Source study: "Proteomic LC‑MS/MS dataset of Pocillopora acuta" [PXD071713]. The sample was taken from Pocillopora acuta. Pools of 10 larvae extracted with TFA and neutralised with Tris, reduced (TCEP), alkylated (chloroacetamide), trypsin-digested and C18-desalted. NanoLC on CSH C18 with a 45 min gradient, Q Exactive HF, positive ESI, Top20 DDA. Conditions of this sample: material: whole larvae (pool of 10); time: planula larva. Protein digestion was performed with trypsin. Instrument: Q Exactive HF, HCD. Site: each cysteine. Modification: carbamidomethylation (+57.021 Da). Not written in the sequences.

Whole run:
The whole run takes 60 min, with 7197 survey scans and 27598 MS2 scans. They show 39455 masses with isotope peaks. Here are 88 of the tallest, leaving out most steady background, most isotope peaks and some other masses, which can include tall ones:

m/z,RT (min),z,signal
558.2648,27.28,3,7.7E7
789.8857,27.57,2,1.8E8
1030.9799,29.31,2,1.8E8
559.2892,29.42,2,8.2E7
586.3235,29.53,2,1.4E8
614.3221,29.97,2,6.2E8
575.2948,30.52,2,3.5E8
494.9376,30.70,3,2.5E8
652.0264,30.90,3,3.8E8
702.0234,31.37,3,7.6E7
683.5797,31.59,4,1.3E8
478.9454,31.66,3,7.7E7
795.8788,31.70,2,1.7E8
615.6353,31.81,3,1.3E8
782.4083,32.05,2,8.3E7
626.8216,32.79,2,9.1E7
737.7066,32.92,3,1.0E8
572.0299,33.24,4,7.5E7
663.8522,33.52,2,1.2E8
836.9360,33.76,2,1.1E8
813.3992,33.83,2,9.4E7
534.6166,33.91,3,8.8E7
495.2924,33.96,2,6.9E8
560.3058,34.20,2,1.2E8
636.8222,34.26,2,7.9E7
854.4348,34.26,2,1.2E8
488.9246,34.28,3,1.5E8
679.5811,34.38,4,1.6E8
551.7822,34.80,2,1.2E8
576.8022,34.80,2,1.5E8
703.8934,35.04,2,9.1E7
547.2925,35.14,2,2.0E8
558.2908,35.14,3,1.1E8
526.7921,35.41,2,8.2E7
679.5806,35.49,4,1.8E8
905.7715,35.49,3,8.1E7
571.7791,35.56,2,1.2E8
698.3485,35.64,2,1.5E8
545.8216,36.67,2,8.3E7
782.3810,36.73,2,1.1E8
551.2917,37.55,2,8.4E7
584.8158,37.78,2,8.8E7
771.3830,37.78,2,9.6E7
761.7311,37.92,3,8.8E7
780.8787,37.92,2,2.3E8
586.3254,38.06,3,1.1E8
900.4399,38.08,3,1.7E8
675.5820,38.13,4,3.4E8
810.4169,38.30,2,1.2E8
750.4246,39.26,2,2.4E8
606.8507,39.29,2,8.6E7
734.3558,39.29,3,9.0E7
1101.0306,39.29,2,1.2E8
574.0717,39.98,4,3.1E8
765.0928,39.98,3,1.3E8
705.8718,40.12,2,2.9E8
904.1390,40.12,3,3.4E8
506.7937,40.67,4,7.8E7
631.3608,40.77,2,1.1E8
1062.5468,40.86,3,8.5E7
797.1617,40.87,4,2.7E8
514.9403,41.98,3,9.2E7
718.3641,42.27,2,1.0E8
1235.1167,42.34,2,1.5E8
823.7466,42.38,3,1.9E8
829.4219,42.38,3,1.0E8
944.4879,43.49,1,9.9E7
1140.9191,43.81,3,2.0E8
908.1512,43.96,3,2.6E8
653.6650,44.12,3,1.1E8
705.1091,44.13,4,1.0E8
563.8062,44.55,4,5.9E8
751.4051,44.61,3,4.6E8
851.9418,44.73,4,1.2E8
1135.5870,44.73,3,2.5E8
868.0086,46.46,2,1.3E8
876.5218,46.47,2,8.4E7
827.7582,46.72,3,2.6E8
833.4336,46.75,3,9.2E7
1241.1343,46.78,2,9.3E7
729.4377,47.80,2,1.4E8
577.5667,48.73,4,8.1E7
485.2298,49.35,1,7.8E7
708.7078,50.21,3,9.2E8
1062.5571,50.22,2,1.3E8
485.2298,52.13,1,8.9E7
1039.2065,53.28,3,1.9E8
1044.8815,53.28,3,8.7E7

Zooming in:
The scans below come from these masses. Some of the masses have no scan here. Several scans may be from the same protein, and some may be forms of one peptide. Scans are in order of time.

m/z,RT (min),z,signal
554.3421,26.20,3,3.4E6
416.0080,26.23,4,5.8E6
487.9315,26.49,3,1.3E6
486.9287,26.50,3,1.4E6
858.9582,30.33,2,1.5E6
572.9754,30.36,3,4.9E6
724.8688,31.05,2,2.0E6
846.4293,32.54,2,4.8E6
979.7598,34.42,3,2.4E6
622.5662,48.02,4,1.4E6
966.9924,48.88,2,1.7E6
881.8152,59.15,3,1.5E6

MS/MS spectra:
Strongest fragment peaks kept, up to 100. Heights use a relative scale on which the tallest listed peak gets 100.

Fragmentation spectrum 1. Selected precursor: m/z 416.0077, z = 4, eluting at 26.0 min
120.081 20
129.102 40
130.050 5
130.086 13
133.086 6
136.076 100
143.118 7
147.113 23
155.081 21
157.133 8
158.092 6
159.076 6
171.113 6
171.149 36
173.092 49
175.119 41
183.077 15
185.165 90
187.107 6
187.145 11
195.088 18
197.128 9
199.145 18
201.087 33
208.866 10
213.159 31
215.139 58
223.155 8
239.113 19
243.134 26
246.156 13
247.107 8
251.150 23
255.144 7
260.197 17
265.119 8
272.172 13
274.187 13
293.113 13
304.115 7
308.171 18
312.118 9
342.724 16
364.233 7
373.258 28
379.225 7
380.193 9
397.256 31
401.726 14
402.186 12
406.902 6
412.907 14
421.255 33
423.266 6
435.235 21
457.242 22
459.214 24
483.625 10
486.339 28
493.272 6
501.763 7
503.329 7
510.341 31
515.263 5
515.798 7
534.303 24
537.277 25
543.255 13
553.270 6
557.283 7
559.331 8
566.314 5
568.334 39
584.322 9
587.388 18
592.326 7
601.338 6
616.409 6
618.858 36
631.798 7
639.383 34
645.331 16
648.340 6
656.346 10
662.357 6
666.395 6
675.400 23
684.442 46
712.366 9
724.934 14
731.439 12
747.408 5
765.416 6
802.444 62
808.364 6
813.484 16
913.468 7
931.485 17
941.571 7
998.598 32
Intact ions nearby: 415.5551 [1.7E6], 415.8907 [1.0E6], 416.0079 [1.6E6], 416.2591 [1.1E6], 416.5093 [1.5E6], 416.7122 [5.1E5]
Fragment assignments: y1 +R (175.12) | y2 +V (274.19) | y3 +V (373.26) | y4 +L (486.34) | y5 +T (587.39) | y6 +P (684.44) | y6 2+ (342.72) | y7 +E (813.48) | y8 +K (941.57) | y9 +G (998.60) | y10 2+ +H (568.33) | y10 3+ (379.23) | y11 2+ +T (618.86) | y11 3+ (412.91) | y12 2+ +I (675.40) | y13 2+ +V (724.93) | y13 3+ (483.63) | b2 +IV (213.16) | y1-NH3 (158.09) | y10-H2O 2+ (559.33) | y12-H2O 2+ (666.40) | a2 (185.17)
Matches:
#1 IVVITHGKEPTLVVR: 0.99
Source protein: Adenosine kinase (pdam_00011512, A0A3M6TUG2, Pocillopora damicornis)
Further peaks fit a co-eluting peptide: IEAEYEIHIK [z=3] - y1 (147.11) | b2 (243.13) | y2 (260.20) | y3 (397.26) | y4 (510.34) | y5 (639.38) | y6 (802.44) | y7 (931.49)

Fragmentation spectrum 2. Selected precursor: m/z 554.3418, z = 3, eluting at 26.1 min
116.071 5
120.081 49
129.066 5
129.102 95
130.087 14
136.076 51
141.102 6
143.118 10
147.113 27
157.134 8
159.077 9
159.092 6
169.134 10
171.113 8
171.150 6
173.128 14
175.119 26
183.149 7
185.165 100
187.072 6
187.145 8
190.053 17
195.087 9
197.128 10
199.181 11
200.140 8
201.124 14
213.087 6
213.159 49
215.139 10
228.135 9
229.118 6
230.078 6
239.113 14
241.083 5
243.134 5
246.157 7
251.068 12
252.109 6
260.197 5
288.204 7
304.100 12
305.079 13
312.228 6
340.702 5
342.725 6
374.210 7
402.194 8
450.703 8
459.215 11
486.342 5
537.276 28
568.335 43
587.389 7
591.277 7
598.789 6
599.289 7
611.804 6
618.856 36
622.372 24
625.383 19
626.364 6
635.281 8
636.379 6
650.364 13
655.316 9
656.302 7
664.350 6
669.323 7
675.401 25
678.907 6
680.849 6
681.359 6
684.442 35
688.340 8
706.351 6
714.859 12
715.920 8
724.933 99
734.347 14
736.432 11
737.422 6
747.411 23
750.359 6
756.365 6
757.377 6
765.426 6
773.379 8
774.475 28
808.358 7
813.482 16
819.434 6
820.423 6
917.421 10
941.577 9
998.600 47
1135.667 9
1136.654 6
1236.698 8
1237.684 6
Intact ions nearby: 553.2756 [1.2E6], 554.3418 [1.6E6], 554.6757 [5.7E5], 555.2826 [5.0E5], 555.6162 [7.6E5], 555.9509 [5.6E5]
Same neutral mass as scan 1, at another charge and at about the same time. The peaks in common include scan 1's y6 2+, y7, y8, y9, y10 2+, y11 2+, y12 2+ and y13 2+.
Fragment assignments: y1 +R (175.12) | y4 +LVV (486.34) | y5 +T (587.39) | y6 +P (684.44) | y6 2+ (342.73) | y7 +E (813.48) | y8 +K (941.58) | y9 +G (998.60) | y10 +H (1135.67) | y10 2+ (568.34) | y11 +T (1236.70) | y11 2+ (618.86) | y12 2+ +I (675.40) | y13 2+ +V (724.93) | y14 2+ +V (774.48) | b2 +IV (213.16) | b3 +V (312.23) | y13-H2O 2+ (715.92) | b12-NH3 2+ (636.38) | a2 (185.17)
Matches:
#1 IVVITHGKEPTLVVR: 0.99
Source protein: Adenosine kinase (pdam_00011512, A0A3M6TUG2, Pocillopora damicornis)

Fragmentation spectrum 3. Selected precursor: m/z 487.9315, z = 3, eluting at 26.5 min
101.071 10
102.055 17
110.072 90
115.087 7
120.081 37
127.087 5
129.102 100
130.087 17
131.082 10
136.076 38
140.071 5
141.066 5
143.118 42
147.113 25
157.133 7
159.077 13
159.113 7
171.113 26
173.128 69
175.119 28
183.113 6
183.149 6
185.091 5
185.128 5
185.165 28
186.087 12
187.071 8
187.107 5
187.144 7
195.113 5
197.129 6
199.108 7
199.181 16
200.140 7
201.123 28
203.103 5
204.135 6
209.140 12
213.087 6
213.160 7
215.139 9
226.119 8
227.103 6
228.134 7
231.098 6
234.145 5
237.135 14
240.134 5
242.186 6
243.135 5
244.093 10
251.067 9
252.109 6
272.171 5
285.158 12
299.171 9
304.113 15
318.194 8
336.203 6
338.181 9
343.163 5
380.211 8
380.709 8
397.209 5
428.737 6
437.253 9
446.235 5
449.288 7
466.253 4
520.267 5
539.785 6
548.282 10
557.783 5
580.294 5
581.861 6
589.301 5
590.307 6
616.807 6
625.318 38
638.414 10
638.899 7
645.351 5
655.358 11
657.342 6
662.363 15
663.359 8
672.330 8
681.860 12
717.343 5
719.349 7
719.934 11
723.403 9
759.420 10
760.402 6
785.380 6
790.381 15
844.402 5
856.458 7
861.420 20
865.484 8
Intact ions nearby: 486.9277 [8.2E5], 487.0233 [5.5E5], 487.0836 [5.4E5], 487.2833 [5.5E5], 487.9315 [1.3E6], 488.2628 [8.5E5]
Fragment assignments: y1 +K (147.11) | y2 +S (234.15) | y3 +Y (397.21) | y3 2+ (199.11) | y6 +ANH (719.35) | y7 +A (790.38) | y8 +A (861.42) | y11 2+ +ANL (580.29) | b2 +SL (201.12) | y1-H2O (129.10) | y1-NH3 (130.09) | y8-NH3 (844.40) | b2-H2O (183.11) | b8-NH3 (723.40) | a2 (173.13) | VAN internal (285.16) | ANL internal (299.17) | immonium H (110.07) | immonium Y (136.08)
Matches:
#1 SLVANLAAANHYSK isolated at M+3: 0.99
Source protein: Adenosine kinase (pdam_00011512, A0A3M6TUG2, Pocillopora damicornis)

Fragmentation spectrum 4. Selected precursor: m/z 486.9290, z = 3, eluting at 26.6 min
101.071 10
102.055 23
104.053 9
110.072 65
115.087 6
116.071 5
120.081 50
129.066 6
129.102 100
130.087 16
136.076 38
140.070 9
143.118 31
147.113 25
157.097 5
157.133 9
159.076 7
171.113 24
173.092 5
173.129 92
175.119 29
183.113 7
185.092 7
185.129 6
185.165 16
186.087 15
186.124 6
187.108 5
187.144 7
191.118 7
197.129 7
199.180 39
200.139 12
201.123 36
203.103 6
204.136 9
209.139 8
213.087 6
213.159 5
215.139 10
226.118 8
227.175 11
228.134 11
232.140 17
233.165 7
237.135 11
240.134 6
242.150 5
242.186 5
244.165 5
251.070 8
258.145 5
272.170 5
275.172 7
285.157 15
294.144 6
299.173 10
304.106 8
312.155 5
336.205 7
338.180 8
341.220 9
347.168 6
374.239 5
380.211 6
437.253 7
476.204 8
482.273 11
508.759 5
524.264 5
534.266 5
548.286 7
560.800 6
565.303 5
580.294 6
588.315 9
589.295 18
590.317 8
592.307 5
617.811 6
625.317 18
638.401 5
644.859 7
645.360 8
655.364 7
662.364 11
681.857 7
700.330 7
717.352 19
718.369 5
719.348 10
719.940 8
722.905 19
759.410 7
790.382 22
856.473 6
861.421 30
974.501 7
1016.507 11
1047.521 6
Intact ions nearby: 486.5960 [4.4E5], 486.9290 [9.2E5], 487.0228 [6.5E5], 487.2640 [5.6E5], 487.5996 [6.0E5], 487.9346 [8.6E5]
Fragment assignments: y1 +K (147.11) | y4 +HYS (534.27) | y6 +AN (719.35) | y7 +A (790.38) | y8 +A (861.42) | y9 +L (974.50) | y11 2+ +AN (580.29) | b2 +SL (201.12) | y1-H2O (129.10) | y1-NH3 (130.09) | b2-H2O (183.11) | a2 (173.13) | VAN internal (285.16) | ANL internal (299.17) | immonium H (110.07) | immonium Y (136.08)
Matches:
#1 SLVANLAAANHYSK: 0.99
Source protein: Adenosine kinase (pdam_00011512, A0A3M6TUG2, Pocillopora damicornis)

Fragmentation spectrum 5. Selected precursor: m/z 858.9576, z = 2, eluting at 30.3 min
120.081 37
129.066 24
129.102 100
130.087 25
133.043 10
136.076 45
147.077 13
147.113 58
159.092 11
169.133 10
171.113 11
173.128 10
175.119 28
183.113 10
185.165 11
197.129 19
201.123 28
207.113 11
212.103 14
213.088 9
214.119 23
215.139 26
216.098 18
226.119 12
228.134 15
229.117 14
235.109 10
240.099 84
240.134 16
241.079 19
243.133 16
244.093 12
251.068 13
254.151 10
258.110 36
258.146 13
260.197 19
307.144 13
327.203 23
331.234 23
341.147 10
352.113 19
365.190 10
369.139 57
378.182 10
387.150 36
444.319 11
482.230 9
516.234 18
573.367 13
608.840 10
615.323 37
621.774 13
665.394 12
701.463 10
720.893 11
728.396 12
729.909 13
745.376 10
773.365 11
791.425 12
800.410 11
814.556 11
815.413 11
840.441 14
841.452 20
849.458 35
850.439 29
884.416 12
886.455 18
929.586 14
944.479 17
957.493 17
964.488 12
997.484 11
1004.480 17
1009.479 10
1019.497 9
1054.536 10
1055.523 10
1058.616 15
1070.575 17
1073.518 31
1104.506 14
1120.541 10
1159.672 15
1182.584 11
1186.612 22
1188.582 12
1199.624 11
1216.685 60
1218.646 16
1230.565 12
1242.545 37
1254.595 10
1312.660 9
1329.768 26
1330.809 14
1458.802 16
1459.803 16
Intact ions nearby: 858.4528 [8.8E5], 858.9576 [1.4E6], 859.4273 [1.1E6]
Fragment assignments: y1 +K (147.11) | y2 +I (260.20) | y3 +A (331.23) | y4 +I (444.32) | y5 +E (573.37) | y6 +K (701.46) | y9 +EDL (1058.62) | y10 +T (1159.67) | y11 +G (1216.69) | y11 2+ (608.84) | y12 +L (1329.77) | y12 2+ (665.39) | y13 +E (1458.80) | y13 2+ (729.91) | b2 +EQ (258.11) | b3 +E (387.15) | y1-H2O (129.10) | y1-NH3 (130.09) | y13-H2O 2+ (720.89) | b2-H2O (240.10) | b2-NH3 (241.08) | b3-H2O (369.14) | b4-H2O (482.23) | b11-H2O (1254.60) | p-H2O 2+ (849.46) | y13 M+1 (1459.80)
Matches:
#1 EQELGTEDLKEIAIK isolated at M+1: 0.99
Source protein: Adenosine kinase (pdam_00011512, A0A3M6TUG2, Pocillopora damicornis)

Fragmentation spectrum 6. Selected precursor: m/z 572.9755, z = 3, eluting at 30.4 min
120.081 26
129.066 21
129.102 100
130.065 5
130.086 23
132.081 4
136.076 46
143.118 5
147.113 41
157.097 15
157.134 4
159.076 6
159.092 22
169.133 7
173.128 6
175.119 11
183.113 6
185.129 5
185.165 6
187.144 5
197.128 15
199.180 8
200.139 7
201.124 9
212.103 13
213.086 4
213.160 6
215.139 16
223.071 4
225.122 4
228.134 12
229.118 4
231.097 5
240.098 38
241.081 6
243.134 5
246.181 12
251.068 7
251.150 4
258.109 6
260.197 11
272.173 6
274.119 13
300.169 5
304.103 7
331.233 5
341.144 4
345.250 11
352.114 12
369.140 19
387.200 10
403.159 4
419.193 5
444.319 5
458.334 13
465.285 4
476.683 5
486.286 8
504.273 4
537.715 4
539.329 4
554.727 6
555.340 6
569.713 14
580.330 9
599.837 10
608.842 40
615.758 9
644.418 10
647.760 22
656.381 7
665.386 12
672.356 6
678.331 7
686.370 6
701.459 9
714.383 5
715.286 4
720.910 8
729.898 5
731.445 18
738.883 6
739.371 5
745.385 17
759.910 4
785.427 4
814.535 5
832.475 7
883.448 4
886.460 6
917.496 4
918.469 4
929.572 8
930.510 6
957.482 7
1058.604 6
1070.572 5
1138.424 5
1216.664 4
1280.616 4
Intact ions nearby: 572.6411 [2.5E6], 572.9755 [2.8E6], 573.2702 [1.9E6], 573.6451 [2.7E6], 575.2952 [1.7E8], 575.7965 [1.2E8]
Fragment assignments: y1 +K (147.11) | y2 +I (260.20) | y3 +A (331.23) | y4 +I (444.32) | y6 +KE (701.46) | y7 +L (814.54) | y8 +D (929.57) | y8 2+ (465.29) | y9 +E (1058.60) | y10 2+ +T (580.33) | y11 +G (1216.66) | y11 2+ (608.84) | y12 2+ +L (665.39) | y13 2+ +E (729.90) | b2 +EQ (258.11) | y1-H2O (129.10) | y1-NH3 (130.09) | y5-H2O (555.34) | y11-H2O 2+ (599.84) | y12-H2O 2+ (656.38) | y13-H2O 2+ (720.91) | y14-NH3 2+ (785.43) | b2-H2O (240.10) | b2-NH3 (241.08) | b3-H2O (369.14)
Matches:
#1 EQELGTEDLKEIAIK isolated at M+1: 0.99
Source protein: Adenosine kinase (pdam_00011512, A0A3M6TUG2, Pocillopora damicornis)

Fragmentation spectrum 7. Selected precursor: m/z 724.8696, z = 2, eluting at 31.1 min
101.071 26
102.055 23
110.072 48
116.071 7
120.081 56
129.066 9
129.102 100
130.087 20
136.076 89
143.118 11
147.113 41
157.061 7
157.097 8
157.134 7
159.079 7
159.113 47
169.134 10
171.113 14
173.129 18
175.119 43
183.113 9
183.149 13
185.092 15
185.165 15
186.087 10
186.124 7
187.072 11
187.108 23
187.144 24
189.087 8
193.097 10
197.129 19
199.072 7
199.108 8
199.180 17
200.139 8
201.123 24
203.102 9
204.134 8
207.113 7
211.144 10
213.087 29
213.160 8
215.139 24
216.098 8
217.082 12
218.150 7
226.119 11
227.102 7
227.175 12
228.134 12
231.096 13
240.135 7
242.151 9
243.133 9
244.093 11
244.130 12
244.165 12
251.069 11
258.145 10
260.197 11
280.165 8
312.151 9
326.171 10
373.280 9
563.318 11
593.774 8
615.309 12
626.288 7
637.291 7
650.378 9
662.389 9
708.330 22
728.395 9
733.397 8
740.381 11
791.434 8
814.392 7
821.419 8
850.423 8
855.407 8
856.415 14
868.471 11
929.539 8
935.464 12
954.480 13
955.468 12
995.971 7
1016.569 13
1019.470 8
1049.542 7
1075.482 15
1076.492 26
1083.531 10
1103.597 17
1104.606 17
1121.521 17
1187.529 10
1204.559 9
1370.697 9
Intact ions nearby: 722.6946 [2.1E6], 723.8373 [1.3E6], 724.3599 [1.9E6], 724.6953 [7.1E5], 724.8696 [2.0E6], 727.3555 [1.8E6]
Fragment assignments: y1 +K (147.11) | y6 (637.29) | y7 +A (708.33) | y8 +I (821.42) | y9 +N (935.46) | y11 +GE (1121.52) | b2 +LT (215.14) | y1-H2O (129.10) | y1-NH3 (130.09) | b2-H2O (197.13) | a2 (187.14) | immonium E (102.06) | immonium F (120.08)
Matches:
#1 LTLGENIADNGGFK: 0.98
Source protein: Endothelin-converting enzyme 1 (pdam_00004275, A0A3M6T8R3, Pocillopora damicornis)

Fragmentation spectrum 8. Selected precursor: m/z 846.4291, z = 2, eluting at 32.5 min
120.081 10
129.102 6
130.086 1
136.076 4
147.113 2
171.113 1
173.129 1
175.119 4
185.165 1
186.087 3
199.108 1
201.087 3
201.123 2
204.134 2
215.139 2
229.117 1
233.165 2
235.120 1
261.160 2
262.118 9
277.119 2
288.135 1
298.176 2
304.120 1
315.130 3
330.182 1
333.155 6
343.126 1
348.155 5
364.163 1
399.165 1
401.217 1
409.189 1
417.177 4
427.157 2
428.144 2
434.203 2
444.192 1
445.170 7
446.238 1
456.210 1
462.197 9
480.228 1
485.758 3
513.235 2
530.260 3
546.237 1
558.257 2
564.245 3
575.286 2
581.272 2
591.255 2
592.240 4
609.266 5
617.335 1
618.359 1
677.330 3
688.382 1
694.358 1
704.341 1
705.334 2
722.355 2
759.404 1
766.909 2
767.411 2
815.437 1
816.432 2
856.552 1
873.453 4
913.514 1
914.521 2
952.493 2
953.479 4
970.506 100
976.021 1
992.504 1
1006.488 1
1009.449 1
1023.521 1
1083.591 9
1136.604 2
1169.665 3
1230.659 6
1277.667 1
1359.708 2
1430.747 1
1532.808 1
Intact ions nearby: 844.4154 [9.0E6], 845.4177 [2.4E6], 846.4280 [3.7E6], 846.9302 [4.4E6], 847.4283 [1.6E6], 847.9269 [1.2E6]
Fragment assignments: y1 +R (175.12) | y5 (617.34) | y6 +A (688.38) | y7 +A (759.40) | y8 +G (816.43) | y9 +G (873.45) | y10 +P (970.51) | y10 2+ (485.76) | y11 +I (1083.59) | y12 +F (1230.66) | y13 +E (1359.71) | y14 +A (1430.75) | b2 +FN (262.12) | b3 +A (333.16) | b4 +E (462.20) | b5 +F (609.27) | b6 +I (722.36) | y10-H2O (952.49) | y10-NH3 (953.48) | b4-H2O (444.19) | b4-NH3 (445.17) | b5-H2O (591.26) | b5-NH3 (592.24) | b6-H2O (704.34) | a4 (434.20) | a5 (581.27) | a6 (694.36) | SI-CO internal (173.13) | NA internal (186.09) | AE internal (201.09) | SI internal (201.12) | FI-CO internal (233.17) | FI internal (261.16) | EF internal (277.12) | NAE internal (315.13) | AEF internal (348.16) | immonium F (120.08)
Matches:
#1 FNAEFIPGGAAQNSIR: 0.99
Source protein: Adenosine kinase (pdam_00011512, A0A3M6TUG2, Pocillopora damicornis)

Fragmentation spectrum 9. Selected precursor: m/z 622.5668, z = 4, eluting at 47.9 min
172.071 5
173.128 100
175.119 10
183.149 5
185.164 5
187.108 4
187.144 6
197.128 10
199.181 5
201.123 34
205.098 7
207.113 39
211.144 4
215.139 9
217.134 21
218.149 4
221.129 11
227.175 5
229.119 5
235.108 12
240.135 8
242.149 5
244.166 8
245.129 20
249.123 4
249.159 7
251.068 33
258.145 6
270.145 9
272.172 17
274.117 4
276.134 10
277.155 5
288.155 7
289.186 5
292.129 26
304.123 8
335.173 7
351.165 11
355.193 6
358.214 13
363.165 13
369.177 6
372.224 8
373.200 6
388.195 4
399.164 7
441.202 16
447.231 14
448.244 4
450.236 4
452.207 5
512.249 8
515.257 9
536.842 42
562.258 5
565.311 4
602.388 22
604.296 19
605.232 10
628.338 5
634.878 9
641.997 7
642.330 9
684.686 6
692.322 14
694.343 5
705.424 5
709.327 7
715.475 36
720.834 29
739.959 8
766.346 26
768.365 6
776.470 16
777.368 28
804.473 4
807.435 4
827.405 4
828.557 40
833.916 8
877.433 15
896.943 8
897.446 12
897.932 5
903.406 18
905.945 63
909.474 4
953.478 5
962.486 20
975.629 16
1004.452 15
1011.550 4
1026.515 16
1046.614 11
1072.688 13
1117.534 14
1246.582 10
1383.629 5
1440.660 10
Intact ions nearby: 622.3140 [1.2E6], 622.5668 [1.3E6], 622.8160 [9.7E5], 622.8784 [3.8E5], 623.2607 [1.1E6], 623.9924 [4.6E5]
Fragment assignments: y1 +R (175.12) | y4 +NTG (447.23) | y5 +D (562.26) | y6 +F (709.33) | y7 +G (766.35) | y8 +H (903.41) | y8 2+ (452.21) | y9 +T (1004.45) | y10 +L (1117.53) | y11 +E (1246.58) | y12 +H (1383.63) | y12 2+ (692.32) | y13 +G (1440.66) | y13 2+ (720.83) | y14 2+ +L (777.37) | y15 2+ +I (833.92) | y16 2+ +S (877.43) | y17 2+ +G (905.95) | y17 3+ (604.30) | y18 2+ +I (962.49) | y18 3+ (642.00) | y20 2+ +GA (1026.52) | y20 3+ (684.69) | b2 +SL (201.12) | b3 +S (288.16) | b19 3+ (642.33) | y14-H2O 2+ (768.37) | y17-H2O 2+ (896.94) | y18-H2O 2+ (953.48) | b3-H2O (270.15) | a2 (173.13) | LT-CO internal (187.14) | LT-H2O internal (197.13) | IL-CO internal (199.18) | FG internal (205.10) | SF-CO internal (207.11) | LT internal (215.14) | IL internal (227.18) | SF internal (235.11) | IGS-H2O internal (240.14) | GAI internal (242.15) | IGS internal (258.15) | SFG-H2O internal (274.12) | FGA internal (276.13) | SFG internal (292.13) | SFGA internal (363.17) | y17-H2O 2+ M+1 (897.45)
Matches:
#1 SLSFGAIGSILGHELTHGFDNTGR isolated at M+1: 0.99
Source protein: Endothelin-converting enzyme 1 (pdam_00004275, A0A3M6T8R3, Pocillopora damicornis)

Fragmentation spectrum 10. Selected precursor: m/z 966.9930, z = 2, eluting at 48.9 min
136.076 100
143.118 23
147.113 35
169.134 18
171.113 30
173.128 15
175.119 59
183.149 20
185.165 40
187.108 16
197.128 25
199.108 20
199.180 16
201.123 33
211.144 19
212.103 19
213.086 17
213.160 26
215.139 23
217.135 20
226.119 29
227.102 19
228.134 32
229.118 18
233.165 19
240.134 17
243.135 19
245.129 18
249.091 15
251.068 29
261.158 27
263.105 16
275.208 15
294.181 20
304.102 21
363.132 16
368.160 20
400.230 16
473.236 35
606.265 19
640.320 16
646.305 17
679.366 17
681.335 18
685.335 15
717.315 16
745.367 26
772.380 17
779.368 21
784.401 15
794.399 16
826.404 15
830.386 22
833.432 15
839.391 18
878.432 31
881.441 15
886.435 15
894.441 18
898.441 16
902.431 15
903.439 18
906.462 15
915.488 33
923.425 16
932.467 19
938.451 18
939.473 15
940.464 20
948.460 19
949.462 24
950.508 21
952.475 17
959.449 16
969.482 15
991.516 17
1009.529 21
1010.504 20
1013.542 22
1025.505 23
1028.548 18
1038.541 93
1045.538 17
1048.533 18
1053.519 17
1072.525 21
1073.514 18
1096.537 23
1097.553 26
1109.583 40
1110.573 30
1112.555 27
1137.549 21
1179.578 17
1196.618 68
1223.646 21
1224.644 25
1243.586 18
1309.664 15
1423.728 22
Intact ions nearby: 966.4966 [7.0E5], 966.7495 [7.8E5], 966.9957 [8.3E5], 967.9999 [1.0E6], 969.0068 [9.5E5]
Fragment assignments: y1 +K (147.11) | y2 +F (294.18) | y5 +CQV (681.34) | y8 +PFL (1038.54) | y9 +A (1109.58) | y10 +S (1196.62) | y12 +NL (1423.73) | b2 +IF (261.16) | b8 (894.44) | y10-NH3 (1179.58) | b5-NH3 (606.27) | a2 (233.17)
Matches:
#1 IFTM[Oxidation]NLSAPFLCQVFK isolated at M+1: 0.99
Source protein: Adenosine kinase (pdam_00011512, A0A3M6TUG2, Pocillopora damicornis)

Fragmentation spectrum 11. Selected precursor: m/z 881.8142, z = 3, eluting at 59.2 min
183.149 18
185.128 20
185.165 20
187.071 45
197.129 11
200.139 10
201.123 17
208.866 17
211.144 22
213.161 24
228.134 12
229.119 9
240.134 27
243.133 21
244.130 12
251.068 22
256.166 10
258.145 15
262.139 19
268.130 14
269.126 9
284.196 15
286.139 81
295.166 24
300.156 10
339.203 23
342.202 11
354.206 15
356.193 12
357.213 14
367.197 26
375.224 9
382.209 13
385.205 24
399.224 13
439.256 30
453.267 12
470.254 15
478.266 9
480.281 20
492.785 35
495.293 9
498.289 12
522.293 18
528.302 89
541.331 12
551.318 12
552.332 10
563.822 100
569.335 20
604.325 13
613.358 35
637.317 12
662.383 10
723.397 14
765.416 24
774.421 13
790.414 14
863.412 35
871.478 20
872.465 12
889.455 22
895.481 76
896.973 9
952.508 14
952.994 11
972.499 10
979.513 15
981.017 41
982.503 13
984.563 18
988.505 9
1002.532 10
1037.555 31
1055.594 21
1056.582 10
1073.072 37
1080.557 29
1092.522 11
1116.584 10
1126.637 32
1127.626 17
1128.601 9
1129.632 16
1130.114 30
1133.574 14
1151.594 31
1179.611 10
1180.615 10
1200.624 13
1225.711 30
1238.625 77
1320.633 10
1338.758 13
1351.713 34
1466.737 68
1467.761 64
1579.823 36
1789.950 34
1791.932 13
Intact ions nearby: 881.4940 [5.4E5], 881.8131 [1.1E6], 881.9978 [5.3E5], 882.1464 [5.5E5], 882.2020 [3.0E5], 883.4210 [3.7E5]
Fragment assignments: y2 +DK (262.14) | y3 +L (375.22) | y4 +F (522.29) | y5 +D (637.32) | y6 +K (765.42) | y8 +VD (979.51) | y9 +T (1080.56) | y10 +A (1151.59) | y11 +S (1238.63) | y12 +I (1351.71) | y13 +D (1466.74) | y14 +L (1579.82) | y14 2+ (790.41) | y16 +PL (1789.95) | y16 2+ (895.48) | y17 2+ +N (952.51) | y18 2+ +G (981.02) | y19 2+ +L (1037.56) | y20 2+ +A (1073.07) | y21 2+ +L (1129.63) | b2 +EG (187.07) | b3 +V (286.14) | b4 +V (385.21) | b5 +L (498.29) | b6 +A (569.34) | y2-H2O (244.13) | y3-H2O (357.21) | y7-NH3 (863.41) | y10-H2O (1133.57) | y18-NH3 2+ (972.50) | b3-H2O (268.13) | b4-H2O (367.20) | b5-H2O (480.28) | b6-H2O (551.32) | a3 (258.15) | a6 (541.33) | PL-CO internal (183.15) | LA internal (185.13) | VL-CO internal (185.17) | IS internal (201.12) | PL internal (211.14) | VL internal (213.16) | LD internal (229.12) | GVV internal (256.17) | GNP internal (269.13) | VLA internal (284.20) | LLD internal (342.20) | ALGN internal (356.19) | LGNP internal (382.21) | PLLD internal (439.26)
Matches:
#1 EGVVLALGNPLLDISATVDKDFLDK isolated at M+1: 0.99
Source protein: Adenosine kinase (pdam_00011512, A0A3M6TUG2, Pocillopora damicornis)

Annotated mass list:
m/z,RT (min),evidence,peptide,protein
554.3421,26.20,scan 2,IVVITHGKEPTLVVR,Adenosine kinase (A0A3M6TUG2)
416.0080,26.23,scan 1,IVVITHGKEPTLVVR,Adenosine kinase (A0A3M6TUG2)
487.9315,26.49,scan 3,SLVANLAAANHYSK isolated at M+3,Adenosine kinase (A0A3M6TUG2)
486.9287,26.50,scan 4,SLVANLAAANHYSK,Adenosine kinase (A0A3M6TUG2)
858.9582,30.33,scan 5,EQELGTEDLKEIAIK isolated at M+1,Adenosine kinase (A0A3M6TUG2)
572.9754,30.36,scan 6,EQELGTEDLKEIAIK isolated at M+1,Adenosine kinase (A0A3M6TUG2)
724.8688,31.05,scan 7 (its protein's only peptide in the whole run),LTLGENIADNGGFK,Endothelin-converting enzyme 1 (A0A3M6T8R3) (rests on one peptide)
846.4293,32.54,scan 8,FNAEFIPGGAAQNSIR,Adenosine kinase (A0A3M6TUG2)
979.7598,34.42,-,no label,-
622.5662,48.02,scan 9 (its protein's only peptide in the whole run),SLSFGAIGSILGHELTHGFDNTGR isolated at M+1,Endothelin-converting enzyme 1 (A0A3M6T8R3) (rests on one peptide)
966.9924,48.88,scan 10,IFTM[Oxidation]NLSAPFLCQVFK isolated at M+1,Adenosine kinase (A0A3M6TUG2)
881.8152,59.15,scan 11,EGVVLALGNPLLDISATVDKDFLDK isolated at M+1,Adenosine kinase (A0A3M6TUG2)

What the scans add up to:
- Scans 1, 2, 3, 4, 5, 6, 8, 10 and 11: 6 peptides of Adenosine kinase (pdam_00011512, A0A3M6TUG2, Pocillopora damicornis). These scans cover residues 16-40, 66-81, 143-156, 202-217, 243-257 and 271-285 of its 355 residues.
- Scans 7 and 9: 2 peptides of Endothelin-converting enzyme 1 (pdam_00004275, A0A3M6T8R3, Pocillopora damicornis). These scans cover residues 584-607 and 654-667 of its 769 residues.